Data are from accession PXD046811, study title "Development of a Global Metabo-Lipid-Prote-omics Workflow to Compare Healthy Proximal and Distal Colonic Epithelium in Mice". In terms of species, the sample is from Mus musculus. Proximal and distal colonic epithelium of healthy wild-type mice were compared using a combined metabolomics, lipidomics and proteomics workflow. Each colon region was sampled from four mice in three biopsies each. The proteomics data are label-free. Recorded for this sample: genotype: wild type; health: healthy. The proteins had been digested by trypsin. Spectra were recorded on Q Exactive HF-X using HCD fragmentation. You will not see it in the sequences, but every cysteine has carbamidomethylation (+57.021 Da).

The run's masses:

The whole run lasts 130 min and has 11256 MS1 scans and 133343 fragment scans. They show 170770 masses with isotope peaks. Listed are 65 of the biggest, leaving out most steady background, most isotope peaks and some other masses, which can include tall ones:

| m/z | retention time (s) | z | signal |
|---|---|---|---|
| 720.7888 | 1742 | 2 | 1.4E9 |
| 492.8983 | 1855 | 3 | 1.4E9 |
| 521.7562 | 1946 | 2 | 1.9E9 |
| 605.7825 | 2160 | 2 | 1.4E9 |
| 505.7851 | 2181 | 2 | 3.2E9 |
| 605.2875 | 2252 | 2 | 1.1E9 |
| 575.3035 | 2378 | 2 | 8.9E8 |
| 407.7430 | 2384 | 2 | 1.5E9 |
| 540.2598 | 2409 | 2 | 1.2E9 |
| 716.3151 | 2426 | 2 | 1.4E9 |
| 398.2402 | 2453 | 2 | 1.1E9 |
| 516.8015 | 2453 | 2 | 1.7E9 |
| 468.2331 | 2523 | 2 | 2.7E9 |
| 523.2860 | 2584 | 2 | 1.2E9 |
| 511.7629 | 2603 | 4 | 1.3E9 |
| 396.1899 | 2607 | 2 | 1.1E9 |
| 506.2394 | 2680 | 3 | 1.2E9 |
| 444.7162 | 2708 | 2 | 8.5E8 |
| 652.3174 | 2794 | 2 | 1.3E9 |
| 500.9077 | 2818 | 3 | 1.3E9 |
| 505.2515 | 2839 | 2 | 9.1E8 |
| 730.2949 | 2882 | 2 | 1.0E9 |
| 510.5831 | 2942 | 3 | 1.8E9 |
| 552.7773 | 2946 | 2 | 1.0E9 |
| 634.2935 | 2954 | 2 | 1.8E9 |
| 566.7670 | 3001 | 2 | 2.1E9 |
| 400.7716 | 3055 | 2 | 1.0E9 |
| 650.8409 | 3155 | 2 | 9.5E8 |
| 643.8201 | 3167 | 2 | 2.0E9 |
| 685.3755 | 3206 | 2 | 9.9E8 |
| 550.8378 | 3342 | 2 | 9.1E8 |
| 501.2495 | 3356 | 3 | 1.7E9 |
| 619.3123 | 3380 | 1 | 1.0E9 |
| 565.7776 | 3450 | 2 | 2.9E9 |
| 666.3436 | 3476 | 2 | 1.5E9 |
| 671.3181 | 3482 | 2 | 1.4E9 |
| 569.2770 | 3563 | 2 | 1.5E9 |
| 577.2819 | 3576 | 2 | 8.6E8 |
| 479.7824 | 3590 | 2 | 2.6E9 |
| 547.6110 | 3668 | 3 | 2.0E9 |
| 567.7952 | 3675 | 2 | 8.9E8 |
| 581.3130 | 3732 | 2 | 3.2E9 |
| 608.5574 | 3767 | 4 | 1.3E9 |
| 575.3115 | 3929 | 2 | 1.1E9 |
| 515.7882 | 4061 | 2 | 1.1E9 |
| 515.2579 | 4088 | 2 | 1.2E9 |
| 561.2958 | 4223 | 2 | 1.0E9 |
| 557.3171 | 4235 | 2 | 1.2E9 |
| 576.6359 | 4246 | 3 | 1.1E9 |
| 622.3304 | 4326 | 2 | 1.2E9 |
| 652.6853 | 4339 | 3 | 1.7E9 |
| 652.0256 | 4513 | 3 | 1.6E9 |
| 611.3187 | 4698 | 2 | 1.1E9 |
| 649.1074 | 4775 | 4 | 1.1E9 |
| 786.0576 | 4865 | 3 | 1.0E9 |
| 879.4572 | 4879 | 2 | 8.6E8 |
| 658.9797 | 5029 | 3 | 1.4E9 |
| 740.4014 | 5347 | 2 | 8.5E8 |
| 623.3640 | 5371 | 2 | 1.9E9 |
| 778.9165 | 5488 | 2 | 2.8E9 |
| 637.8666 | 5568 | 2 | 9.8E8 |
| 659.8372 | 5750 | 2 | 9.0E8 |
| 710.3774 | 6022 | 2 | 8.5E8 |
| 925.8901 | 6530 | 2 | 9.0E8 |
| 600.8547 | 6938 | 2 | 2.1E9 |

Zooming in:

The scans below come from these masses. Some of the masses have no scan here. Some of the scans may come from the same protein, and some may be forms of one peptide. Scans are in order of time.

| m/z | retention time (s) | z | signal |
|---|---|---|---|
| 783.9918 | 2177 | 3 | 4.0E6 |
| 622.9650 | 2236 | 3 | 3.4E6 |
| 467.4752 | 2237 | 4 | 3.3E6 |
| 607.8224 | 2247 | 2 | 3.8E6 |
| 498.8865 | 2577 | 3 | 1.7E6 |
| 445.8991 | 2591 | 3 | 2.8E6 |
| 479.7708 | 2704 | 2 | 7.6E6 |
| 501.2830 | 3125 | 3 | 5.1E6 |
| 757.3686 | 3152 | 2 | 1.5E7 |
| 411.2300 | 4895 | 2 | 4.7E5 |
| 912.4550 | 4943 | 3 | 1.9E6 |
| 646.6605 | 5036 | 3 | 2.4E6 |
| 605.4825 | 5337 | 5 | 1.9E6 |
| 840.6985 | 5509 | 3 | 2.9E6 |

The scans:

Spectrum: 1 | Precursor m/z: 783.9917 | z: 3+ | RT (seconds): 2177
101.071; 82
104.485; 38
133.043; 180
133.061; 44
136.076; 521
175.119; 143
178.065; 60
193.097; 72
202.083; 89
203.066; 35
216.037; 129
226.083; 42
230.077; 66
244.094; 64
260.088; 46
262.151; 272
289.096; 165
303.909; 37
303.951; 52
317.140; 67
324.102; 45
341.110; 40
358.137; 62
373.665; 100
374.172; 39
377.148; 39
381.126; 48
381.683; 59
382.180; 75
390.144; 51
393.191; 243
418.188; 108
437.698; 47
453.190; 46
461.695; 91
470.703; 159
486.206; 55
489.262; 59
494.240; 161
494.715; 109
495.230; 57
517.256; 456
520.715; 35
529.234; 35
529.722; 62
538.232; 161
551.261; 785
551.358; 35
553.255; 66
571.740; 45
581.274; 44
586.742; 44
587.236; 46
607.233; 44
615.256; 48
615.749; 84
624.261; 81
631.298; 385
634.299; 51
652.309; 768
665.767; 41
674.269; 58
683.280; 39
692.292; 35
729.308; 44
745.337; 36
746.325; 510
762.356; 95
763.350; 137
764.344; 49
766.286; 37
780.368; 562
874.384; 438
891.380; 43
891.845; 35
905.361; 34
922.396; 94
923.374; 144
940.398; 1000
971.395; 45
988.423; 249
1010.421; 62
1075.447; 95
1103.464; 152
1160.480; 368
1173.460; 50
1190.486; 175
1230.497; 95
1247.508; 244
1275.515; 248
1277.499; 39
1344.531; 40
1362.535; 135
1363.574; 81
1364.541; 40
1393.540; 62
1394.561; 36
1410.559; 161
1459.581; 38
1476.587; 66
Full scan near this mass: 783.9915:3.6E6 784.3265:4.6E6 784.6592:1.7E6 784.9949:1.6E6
Explained peaks: 175.119 y1, 262.151 y2, 393.191 y3, 494.240 y4, 551.261 y5, 652.309 y6, 780.368 y7, 940.398 y8, 470.703 y8(2+), 1103.464 y9, 1160.480 y10, 1275.515 y11, 1362.535 y12, 1476.587 y13, 317.140 b2, 418.188 b3, 517.256 b4, 631.298 b5, 746.325 b6, 373.665 b6(2+), 874.384 b7, 437.698 b7(2+), 988.423 b8, 494.715 b8(2+), 538.232 b9(2+), 1190.486 b10, 1247.508 b11, 624.261 b11(2+), 1410.559 b12, 634.299 y6-18, 762.356 y7-18, 381.683 y7-18(2+), 922.396 y8-18, 923.374 y8-17, 461.695 y8-18(2+), 571.740 y10-18(2+), 1344.531 y12-18, 971.395 b8-17, 486.206 b8-17(2+), 529.722 b9-17(2+), 1173.460 b10-17, 586.742 b10-18(2+), 587.236 b10-17(2+), 615.256 b11-18(2+), 615.749 b11-17(2+), 1393.540 b12-17, 891.845 b15-17(2+), 489.262 a4, 202.083 NS internal, 203.066 SD internal, 230.077 ND internal, 244.094 DQ internal, 260.088 SDG internal, 289.096 CQ internal, 324.102 YC internal, 358.137 NDQ internal, 377.148 GTMS internal, 381.126 GYC internal, 390.144 CQT internal, 101.071 imm. Q, 133.043 imm. C(cam), 136.076 imm. Y
Proposed peptide: RCTVNDQNSDGYCQTGTMSR (prob. 0.99)
Source protein: Desmoplakin (Dsp, E9Q557)

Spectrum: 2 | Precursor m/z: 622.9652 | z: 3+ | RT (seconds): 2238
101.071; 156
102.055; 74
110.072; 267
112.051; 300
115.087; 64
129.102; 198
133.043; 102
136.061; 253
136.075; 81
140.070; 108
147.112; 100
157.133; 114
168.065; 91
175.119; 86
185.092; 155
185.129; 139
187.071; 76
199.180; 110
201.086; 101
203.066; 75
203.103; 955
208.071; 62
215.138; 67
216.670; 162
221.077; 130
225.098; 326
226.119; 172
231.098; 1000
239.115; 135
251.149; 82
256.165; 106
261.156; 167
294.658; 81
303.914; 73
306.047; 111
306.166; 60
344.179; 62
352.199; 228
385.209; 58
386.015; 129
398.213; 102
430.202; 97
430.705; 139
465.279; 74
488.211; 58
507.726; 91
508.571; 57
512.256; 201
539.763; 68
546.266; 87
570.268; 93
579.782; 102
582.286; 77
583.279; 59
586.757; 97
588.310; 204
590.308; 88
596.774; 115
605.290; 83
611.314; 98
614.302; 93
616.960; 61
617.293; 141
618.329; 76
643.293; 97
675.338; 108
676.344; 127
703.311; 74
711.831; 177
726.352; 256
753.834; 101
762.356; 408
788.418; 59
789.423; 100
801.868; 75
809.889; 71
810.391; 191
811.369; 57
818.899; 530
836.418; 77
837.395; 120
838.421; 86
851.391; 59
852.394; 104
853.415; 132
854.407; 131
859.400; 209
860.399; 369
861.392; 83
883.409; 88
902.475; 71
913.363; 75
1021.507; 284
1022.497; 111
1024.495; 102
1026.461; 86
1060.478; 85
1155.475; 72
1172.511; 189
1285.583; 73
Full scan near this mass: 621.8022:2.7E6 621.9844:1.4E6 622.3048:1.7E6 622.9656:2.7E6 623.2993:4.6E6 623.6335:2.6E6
Explained peaks: 147.112 y1, 261.156 y2, 398.213 y3, 512.256 y4, 611.314 y5, 306.166 y5(2+), 726.352 y6, 854.407 y7, 507.726 y8(2+), 1172.511 y10, 586.757 y10(2+), 1285.583 y11, 643.293 y11(2+), 711.831 y12(2+), 762.356 y13(2+), 508.571 y13(3+), 818.899 y14(2+), 546.266 y14(3+), 883.409 y15(2+), 231.098 b2, 344.179 b3, 582.286 b5, 129.102 y1-18, 837.395 y7-17, 1155.475 y10-17, 703.311 y12-17(2+), 753.834 y13-17(2+), 809.889 y14-18(2+), 810.391 y14-17(2+), 203.103 a2, 616.960 prec-18(3+), 617.293 prec-17(3+), 215.138 IT internal, 239.115 TH internal, 251.149 HL internal, 352.199 ITH internal, 465.279 ITHL internal, 101.071 imm. Q, 102.055 imm. E, 110.072 imm. H, 133.043 imm. C(cam)
Proposed peptide: TEITHLGTCQDVNHNK (prob. 0.99)
Source protein: Desmoplakin (Dsp, E9Q557)

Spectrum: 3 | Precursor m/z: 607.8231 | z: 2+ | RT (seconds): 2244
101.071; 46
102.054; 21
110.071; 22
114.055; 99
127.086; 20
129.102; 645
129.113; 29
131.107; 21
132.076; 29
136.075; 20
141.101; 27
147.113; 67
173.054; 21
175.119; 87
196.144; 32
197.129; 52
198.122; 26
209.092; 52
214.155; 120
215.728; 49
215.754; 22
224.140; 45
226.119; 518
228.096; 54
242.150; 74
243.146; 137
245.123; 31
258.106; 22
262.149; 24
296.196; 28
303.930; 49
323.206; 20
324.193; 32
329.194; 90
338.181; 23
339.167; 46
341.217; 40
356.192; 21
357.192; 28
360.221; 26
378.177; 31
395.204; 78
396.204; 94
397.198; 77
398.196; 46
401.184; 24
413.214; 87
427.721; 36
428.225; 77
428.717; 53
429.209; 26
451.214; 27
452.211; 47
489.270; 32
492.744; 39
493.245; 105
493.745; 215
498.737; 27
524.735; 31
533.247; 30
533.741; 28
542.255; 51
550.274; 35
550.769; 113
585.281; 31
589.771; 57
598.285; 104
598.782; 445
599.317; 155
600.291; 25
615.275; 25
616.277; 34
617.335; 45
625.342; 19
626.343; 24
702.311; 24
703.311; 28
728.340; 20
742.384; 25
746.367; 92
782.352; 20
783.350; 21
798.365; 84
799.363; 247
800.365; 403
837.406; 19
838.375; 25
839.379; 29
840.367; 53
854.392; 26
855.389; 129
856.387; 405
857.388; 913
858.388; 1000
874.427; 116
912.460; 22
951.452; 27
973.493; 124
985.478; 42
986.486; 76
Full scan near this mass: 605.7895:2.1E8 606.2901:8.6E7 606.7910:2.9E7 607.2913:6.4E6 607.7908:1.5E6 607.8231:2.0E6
Explained peaks: 147.113 y1, 360.221 y3, 489.270 y4, 617.335 y5, 746.367 y6, 874.427 y7, 973.493 y8, 242.150 b2, 341.217 b3, 129.102 y1-18, 600.291 y5-17, 857.388 y7-17, 428.717 y7-18(2+), 429.209 y7-17(2+), 224.140 b2-18, 323.206 b3-18, 324.193 b3-17, 837.406 b7-18, 951.452 b8-18, 101.071 a1, 214.155 a2, 599.317 prec-17(2+), 102.054 imm. E, 858.388 y7-17 13C
Proposed peptide: QLVQEQENVK (prob. 0.99)
Source protein: Desmoplakin (Dsp, E9Q557)

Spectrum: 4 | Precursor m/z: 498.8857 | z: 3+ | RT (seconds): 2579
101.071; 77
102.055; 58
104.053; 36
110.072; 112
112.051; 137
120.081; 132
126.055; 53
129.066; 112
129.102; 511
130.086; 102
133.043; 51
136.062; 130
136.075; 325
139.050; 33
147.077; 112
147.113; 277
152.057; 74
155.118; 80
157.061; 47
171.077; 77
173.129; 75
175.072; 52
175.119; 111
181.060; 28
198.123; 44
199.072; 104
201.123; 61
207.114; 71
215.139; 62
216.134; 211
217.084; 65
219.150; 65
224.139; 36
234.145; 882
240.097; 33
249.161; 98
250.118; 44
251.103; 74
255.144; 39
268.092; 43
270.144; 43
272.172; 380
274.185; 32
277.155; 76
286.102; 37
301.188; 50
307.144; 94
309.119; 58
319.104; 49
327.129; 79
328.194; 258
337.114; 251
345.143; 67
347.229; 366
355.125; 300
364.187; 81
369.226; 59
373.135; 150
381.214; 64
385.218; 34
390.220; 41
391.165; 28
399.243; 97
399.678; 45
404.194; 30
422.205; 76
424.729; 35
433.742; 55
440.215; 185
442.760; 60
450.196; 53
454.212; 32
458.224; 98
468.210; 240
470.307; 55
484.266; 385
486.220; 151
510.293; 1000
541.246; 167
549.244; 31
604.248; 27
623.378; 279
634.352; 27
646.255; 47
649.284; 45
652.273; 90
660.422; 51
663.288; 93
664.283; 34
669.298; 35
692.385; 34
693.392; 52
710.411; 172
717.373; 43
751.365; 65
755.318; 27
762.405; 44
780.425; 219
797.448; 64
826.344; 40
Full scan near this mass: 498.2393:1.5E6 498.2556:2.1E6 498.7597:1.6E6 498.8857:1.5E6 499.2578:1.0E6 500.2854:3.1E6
Explained peaks: 147.113 y1, 307.144 y2, 454.212 y3, 541.246 y4, 669.298 y5, 549.244 b4, 663.288 b5, 826.344 b6, 129.102 y1-18, 130.086 y1-17, 652.273 y5-17, 646.255 b5-17, 250.118 a2, 101.071 imm. Q, 120.081 imm. F, 133.043 imm. C(cam), 136.075 imm. Y
Proposed peptide: NYRDNYQSFCK (prob. 0.90)
Source protein: Desmoplakin (Dsp, E9Q557)

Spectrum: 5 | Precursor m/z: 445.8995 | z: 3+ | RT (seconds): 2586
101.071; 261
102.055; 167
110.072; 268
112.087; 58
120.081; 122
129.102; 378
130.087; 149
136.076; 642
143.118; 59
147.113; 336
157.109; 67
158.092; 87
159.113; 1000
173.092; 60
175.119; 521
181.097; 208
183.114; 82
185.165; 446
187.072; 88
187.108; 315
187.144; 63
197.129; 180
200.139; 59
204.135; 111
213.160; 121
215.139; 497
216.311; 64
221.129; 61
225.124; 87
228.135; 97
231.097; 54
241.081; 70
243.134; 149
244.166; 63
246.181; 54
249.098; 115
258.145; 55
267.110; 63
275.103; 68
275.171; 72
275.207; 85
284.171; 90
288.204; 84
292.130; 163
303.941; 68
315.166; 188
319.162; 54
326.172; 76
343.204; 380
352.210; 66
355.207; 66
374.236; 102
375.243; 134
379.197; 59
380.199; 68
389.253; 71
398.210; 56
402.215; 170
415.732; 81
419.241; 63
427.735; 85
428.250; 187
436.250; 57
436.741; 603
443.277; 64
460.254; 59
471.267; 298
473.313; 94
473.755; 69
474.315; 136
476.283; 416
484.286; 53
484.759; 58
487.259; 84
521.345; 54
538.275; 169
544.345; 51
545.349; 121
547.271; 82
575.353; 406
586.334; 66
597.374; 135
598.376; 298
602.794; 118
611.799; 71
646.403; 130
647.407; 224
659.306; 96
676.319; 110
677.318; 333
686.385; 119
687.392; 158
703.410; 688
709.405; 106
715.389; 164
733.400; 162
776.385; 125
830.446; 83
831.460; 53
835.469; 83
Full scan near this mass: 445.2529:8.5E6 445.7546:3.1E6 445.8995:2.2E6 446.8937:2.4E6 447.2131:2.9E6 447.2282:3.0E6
Explained peaks: 147.113 y1, 275.207 y2, 521.345 y4, 835.469 y7, 611.799 y10(2+), 243.134 b2, 129.102 y1-18, 130.087 y1-17, 473.755 y8-18(2+), 538.275 y9-18(2+), 602.794 y10-18(2+), 225.124 b2-18, 215.139 a2, 101.071 imm. Q, 102.055 imm. E, 120.081 imm. F
Proposed peptide: LEEEGEQFVKK (prob. 0.90)
Source protein: Sterol carrier protein 2 (Scp2, P32020)

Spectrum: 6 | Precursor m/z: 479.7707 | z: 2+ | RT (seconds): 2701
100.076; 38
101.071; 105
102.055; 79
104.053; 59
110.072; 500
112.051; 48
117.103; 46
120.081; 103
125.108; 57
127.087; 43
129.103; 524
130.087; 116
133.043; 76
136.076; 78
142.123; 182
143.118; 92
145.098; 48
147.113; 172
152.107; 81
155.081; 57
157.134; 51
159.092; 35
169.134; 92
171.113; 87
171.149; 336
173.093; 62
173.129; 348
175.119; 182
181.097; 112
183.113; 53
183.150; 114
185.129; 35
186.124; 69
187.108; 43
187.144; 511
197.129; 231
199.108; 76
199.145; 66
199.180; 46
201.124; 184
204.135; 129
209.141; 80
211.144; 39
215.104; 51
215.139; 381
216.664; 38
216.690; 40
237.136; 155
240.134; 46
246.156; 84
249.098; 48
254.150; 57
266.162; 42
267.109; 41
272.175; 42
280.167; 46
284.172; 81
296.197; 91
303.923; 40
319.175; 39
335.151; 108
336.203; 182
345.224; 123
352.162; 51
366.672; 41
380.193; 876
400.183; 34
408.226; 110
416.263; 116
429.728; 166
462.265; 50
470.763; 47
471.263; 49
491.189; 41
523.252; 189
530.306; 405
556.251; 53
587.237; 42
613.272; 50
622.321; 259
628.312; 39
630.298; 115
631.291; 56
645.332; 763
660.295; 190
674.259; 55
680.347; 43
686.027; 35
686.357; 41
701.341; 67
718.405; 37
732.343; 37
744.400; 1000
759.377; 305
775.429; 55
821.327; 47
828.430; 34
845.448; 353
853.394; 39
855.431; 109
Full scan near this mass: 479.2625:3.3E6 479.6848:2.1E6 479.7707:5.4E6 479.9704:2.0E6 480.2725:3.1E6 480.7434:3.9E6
Explained peaks: 175.119 y1, 246.156 y2, 345.224 y3, 416.263 y4, 530.306 y5, 645.332 y6, 744.400 y7, 845.448 y8, 215.139 b2, 628.312 y6-17, 828.430 y8-17, 197.129 b2-18, 296.197 b3-18, 187.144 a2, 470.763 prec-18(2+), 400.183 VDNA internal, 471.263 prec-18(2+) 13C
Proposed peptide: LTVDNAVAR (prob. 0.99)
Source protein: Desmoplakin (Dsp, E9Q557)

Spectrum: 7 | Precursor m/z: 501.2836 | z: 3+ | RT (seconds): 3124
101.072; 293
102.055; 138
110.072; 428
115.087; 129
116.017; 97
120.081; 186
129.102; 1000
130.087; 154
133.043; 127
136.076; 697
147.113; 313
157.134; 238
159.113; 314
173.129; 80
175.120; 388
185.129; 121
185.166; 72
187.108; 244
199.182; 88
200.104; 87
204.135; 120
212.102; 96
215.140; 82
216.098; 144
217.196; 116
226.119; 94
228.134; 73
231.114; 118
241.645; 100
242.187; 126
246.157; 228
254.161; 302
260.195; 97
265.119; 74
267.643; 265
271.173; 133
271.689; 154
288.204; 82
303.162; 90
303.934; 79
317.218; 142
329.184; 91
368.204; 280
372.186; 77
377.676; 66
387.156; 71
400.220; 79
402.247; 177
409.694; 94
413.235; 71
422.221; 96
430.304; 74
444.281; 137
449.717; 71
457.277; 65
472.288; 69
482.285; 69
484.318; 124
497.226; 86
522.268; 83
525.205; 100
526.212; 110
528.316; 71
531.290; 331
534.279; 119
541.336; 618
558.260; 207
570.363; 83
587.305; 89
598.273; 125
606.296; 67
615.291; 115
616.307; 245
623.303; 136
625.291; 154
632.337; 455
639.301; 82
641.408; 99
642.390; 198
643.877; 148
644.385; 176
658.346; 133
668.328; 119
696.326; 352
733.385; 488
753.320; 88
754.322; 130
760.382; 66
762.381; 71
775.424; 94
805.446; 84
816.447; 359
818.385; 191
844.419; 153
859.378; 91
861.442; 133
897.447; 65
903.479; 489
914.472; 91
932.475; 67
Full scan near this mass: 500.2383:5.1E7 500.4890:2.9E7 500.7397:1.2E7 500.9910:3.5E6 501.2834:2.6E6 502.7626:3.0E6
Explained peaks: 175.120 y1, 288.204 y2, 402.247 y3, 531.290 y4, 632.337 y5, 733.385 y6, 861.442 y7, 932.475 y8, 242.187 b2, 457.277 b4, 570.363 b5, 844.419 y7-17, 422.221 y7-18(2+), 914.472 y8-18, 101.072 imm. Q, 102.055 imm. E
Proposed peptide: LKNTLAQTTENLR (prob. 0.99)
Source protein: Desmoplakin (Dsp, E9Q557)
Probable co-eluting peptide: RPNPCAYTPPSLK/3 at m/z 500.93, with 147.113 y1, 254.161 b2, 260.195 y2, 368.204 b3, 444.281 y4, 541.336 y5, 625.291 b5, 696.326 b6, 805.446 y7

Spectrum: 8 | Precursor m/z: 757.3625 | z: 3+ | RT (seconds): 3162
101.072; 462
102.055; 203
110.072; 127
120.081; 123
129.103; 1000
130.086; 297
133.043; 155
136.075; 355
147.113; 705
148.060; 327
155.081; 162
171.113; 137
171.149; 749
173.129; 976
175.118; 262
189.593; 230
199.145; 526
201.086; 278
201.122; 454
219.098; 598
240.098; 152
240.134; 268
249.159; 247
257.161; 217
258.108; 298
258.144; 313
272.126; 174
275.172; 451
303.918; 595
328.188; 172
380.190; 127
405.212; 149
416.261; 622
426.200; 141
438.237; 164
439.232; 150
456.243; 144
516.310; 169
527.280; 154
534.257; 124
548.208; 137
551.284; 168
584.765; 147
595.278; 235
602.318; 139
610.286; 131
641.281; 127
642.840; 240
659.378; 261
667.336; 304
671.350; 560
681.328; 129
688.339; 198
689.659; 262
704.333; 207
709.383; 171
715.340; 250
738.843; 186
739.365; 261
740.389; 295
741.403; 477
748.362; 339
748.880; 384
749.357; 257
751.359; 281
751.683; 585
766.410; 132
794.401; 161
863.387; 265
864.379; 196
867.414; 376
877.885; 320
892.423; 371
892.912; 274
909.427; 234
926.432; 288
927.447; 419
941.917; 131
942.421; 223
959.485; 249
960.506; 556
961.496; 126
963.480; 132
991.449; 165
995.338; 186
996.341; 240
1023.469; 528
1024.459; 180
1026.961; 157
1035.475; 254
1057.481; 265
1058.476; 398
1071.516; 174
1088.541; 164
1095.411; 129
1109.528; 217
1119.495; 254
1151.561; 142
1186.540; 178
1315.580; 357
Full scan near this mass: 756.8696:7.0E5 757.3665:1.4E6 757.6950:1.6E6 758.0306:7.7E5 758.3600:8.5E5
Explained peaks: 147.113 y1, 275.172 y2, 516.310 y4, 794.401 y6, 909.427 y7, 1023.469 y8, 1151.561 y9, 704.333 y11(2+), 1035.475 y16(2+), 201.122 b2, 748.362 b6, 863.387 b7, 991.449 b8, 1119.495 b9, 681.328 b11(2+), 738.843 b12(2+), 877.885 b14(2+), 941.917 b15(2+), 129.103 y1-18, 130.086 y1-17, 257.161 y2-18, 258.144 y2-17, 1026.961 y16-17(2+), 173.129 a2, 751.359 prec-18(3+), 751.683 prec-17(3+), 101.072 imm. Q, 102.055 imm. E, 120.081 imm. F, 136.075 imm. Y, 942.421 b15(2+) 13C
Proposed peptide: TVEDRFDQQKNDYDQLQK (prob. 0.99)
Source protein: Desmoplakin (Dsp, E9Q557)
Probable co-eluting peptide: VVEQMCVTQYQK/2 at m/z 756.86, with 199.145 b2, 328.188 b3, 438.237 y3, 456.243 b4, 667.336 y5, 766.410 y6, 926.432 y7, 1057.481 y8

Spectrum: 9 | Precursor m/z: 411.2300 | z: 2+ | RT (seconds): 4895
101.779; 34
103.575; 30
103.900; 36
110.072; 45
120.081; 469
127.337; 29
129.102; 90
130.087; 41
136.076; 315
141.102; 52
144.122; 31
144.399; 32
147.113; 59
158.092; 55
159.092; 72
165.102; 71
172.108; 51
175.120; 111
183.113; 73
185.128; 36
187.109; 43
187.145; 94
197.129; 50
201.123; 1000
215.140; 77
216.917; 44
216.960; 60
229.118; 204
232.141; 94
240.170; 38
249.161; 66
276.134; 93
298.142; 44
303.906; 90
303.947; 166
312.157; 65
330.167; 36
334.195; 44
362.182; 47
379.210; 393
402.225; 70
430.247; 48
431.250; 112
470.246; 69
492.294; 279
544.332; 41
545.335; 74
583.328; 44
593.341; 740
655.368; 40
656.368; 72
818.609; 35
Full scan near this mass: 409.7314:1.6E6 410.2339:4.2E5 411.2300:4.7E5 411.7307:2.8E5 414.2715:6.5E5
Explained peaks: 175.120 y1, 232.141 y2, 379.210 y3, 492.294 y4, 593.341 y5, 229.118 b2, 330.167 b3, 158.092 y1-17, 362.182 y3-17, 312.157 b3-18, 201.123 a2, 402.225 prec-18(2+), 187.145 LT-28 internal, 197.129 LT-18 internal, 215.140 LT internal, 120.081 imm. F
Proposed peptide: DLTLFGR (prob. 0.98)
Source protein: Pantothenate kinase 3 (Pank3, Q8R2W9)

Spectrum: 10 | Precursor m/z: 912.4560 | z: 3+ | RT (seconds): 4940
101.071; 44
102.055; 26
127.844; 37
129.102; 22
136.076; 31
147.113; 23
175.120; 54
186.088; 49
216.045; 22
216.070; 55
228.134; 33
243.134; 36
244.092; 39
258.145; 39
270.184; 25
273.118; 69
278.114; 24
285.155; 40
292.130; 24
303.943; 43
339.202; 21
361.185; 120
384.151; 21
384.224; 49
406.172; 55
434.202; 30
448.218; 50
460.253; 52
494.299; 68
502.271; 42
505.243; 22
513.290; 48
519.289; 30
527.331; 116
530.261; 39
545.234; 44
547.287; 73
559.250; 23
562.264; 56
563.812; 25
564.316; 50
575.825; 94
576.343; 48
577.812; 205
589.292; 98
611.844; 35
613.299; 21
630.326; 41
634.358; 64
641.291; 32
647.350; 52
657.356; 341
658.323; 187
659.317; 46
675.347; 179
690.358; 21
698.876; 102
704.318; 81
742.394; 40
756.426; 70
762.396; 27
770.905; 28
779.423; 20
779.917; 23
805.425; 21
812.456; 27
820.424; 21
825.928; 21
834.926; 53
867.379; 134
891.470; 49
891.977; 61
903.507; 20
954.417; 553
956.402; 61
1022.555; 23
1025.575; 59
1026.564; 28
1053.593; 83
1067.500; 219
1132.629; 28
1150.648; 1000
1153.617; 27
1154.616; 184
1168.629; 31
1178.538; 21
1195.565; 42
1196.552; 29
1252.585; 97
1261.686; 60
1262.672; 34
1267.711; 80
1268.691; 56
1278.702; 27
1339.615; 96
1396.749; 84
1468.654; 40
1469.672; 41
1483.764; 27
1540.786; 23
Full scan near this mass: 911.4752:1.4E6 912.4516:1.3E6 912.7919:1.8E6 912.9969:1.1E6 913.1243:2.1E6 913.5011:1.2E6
Explained peaks: 175.120 y1, 361.185 y3, 460.253 y4, 589.292 y5, 704.318 y6, 867.379 y7, 434.202 y7(2+), 954.417 y8, 1067.500 y9, 1195.565 y10, 1252.585 y11, 1339.615 y12, 1468.654 y13, 258.145 b3, 527.331 b5, 812.456 b8, 1025.575 b10, 513.290 b10(2+), 1154.616 b11, 577.812 b11(2+), 1267.711 b12, 634.358 b12(2+), 1396.749 b13, 698.876 b13(2+), 1483.764 b14, 742.394 b14(2+), 1540.786 b15, 770.905 b15(2+), 834.926 b16(2+), 891.470 b17(2+), 1178.538 y10-17, 690.358 b13-17(2+), 762.396 b15-17(2+), 825.928 b16-18(2+), 186.088 GQ internal, 243.134 EL internal, 244.092 NE internal, 273.118 SGQ internal, 101.071 imm. Q, 102.055 imm. E, 136.076 imm. Y, 891.977 b17(2+) 13C
Proposed peptide: SGILRPSTVNELESGQISYDEVGER (prob. 0.99)
Source protein: Desmoplakin (Dsp, E9Q557)

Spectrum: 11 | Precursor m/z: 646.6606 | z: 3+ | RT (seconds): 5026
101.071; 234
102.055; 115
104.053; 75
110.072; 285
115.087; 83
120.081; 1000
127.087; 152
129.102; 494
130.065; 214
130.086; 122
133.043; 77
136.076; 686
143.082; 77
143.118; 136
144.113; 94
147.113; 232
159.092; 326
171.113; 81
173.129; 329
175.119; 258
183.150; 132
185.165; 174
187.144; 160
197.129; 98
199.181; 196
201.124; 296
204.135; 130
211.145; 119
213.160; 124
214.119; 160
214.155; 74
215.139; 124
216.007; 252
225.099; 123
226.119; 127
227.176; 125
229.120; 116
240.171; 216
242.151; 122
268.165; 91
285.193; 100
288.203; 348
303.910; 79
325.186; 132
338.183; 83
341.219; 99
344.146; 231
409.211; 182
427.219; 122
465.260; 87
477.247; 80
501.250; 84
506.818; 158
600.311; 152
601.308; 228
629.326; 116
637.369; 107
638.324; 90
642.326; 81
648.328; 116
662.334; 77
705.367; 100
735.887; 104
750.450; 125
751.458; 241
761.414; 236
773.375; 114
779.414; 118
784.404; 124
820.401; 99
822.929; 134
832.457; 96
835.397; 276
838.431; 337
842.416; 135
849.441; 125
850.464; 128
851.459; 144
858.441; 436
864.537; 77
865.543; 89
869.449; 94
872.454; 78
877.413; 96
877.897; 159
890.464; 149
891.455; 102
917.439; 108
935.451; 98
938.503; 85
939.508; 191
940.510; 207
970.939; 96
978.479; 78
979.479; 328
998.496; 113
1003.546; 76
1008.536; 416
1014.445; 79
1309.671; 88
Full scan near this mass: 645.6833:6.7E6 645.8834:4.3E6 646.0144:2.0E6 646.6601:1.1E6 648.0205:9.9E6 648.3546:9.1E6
Explained peaks: 147.113 y1, 204.135 y2, 642.326 y6, 773.375 y7, 998.496 y9, 1309.671 y12, 129.102 y1-18, 130.086 y1-17, 101.071 imm. Q, 104.053 imm. M, 110.072 imm. H, 120.081 imm. F, 136.076 imm. Y
Proposed peptide: YGLSAHPITPQMFGYAGK (prob. 0.65)
Source protein: Sterol carrier protein 2 (Scp2, P32020), if the peptide is right

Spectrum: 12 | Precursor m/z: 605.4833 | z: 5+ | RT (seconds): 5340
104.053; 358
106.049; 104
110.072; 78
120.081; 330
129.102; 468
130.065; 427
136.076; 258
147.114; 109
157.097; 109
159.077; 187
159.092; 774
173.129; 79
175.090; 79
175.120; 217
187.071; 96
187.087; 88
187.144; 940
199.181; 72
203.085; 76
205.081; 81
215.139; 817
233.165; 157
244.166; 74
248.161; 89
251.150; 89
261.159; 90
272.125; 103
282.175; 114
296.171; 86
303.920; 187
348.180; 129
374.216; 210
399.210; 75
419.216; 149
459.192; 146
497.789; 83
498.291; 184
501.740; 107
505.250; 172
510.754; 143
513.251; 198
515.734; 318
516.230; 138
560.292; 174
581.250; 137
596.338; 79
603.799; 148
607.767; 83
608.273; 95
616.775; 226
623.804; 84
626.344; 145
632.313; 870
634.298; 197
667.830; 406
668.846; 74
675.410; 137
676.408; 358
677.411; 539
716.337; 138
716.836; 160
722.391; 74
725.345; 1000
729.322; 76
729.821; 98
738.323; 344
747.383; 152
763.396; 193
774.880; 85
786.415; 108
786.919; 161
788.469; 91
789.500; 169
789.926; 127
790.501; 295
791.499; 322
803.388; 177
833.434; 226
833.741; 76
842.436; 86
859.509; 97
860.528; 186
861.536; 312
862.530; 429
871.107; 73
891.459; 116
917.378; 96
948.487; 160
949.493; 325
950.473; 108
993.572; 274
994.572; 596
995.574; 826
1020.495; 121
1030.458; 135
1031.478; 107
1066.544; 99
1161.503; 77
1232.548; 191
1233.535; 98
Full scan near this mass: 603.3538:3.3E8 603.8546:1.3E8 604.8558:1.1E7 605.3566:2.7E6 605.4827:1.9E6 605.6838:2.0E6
Explained peaks: 175.120 y1, 399.210 y3, 513.251 y4, 626.344 y5, 763.396 y6, 891.459 y7, 1020.495 y8, 510.754 y8(2+), 560.292 y9(2+), 603.799 y10(2+), 632.313 y11(2+), 667.830 y12(2+), 725.345 y13(2+), 774.880 y14(2+), 803.388 y15(2+), 917.378 b7, 459.192 b7(2+), 1030.458 b8, 515.734 b8(2+), 1161.503 b9, 581.250 b9(2+), 1232.548 b10, 616.775 b10(2+), 738.323 b12(2+), 501.740 y8-18(2+), 623.804 y11-17(2+), 716.337 y13-18(2+), 716.836 y13-17(2+), 607.767 b10-18(2+), 729.322 b12-18(2+), 729.821 b12-17(2+), 272.125 GVD internal, 104.053 imm. M, 110.072 imm. H, 159.092 imm. W, 608.273 b10-18(2+) 13C
Proposed peptide: QQREEMDLMAWGVDAGSVEQHINSHR (prob. 0.99)
Source protein: Desmoplakin (Dsp, E9Q557)

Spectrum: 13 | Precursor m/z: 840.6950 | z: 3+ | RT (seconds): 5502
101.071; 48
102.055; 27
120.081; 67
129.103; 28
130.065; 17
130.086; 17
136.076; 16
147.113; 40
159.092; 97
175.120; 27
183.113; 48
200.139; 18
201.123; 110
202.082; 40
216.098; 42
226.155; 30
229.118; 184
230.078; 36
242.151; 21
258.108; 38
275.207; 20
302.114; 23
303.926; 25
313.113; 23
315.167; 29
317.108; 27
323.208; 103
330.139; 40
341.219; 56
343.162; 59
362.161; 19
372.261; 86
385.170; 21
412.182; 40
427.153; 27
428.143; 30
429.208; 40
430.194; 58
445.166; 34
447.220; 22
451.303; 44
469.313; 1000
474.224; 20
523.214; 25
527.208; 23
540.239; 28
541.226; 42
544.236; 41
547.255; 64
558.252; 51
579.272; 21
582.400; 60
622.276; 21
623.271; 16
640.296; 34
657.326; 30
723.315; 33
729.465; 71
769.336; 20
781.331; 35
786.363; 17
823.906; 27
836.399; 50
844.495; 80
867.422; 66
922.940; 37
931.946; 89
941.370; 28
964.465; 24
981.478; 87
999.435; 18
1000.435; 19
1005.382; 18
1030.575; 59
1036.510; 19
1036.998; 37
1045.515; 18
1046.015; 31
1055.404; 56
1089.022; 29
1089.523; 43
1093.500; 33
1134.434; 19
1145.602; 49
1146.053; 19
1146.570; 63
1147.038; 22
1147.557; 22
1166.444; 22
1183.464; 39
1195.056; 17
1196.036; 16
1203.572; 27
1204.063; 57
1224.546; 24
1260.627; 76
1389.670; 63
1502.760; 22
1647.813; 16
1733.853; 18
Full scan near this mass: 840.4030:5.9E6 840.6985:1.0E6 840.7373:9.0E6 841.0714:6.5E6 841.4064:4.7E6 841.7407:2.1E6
Explained peaks: 175.120 y1, 579.272 y4, 781.331 y6, 941.370 y7, 1055.404 y8, 1183.464 y9, 723.315 b6, 362.161 b6(2+), 836.399 b7, 964.465 b8, 1093.500 b9, 547.255 b9(2+), 1224.546 b10, 1166.444 y9-17, 474.224 b8-17(2+), 101.071 imm. Q, 102.055 imm. E
Proposed peptide: HQNQNTIQEMLQNCSDCLMR (prob. 0.90)
Source protein: Desmoplakin (Dsp, E9Q557)

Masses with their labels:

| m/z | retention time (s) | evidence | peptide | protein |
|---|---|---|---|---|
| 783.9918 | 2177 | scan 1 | RCTVNDQNSDGYCQTGTMSR | Dsp |
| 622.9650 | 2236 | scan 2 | TEITHLGTCQDVNHNK | Dsp |
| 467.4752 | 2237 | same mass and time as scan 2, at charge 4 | TEITHLGTCQDVNHNK | Dsp |
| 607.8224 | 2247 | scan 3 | QLVQEQENVK | Dsp |
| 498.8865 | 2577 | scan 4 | NYRDNYQSFCK | Dsp |
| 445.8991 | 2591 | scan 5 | LEEEGEQFVKK | Scp2 |
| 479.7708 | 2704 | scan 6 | LTVDNAVAR | Dsp |
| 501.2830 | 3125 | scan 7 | LKNTLAQTTENLR | Dsp |
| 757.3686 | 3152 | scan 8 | TVEDRFDQQKNDYDQLQK | Dsp |
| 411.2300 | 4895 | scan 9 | DLTLFGR | Pank3 |
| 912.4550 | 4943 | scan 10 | SGILRPSTVNELESGQISYDEVGER | Dsp |
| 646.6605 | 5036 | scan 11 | YGLSAHPITPQMFGYAGK (uncertain) | Scp2, if the peptide is right |
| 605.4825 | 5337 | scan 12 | QQREEMDLMAWGVDAGSVEQHINSHR | Dsp |
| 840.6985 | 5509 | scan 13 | HQNQNTIQEMLQNCSDCLMR | Dsp |

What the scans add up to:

- Scans 1, 2, 3, 4, 6, 7, 8, 10, 12 and 13: 10 peptides of Desmoplakin (Dsp, E9Q557). These scans cover residues 57-96, 209-234, 650-665, 902-912, 1139-1156, 1424-1436, 1679-1688, 2079-2087 and 2237-2261 of its 2883 residues.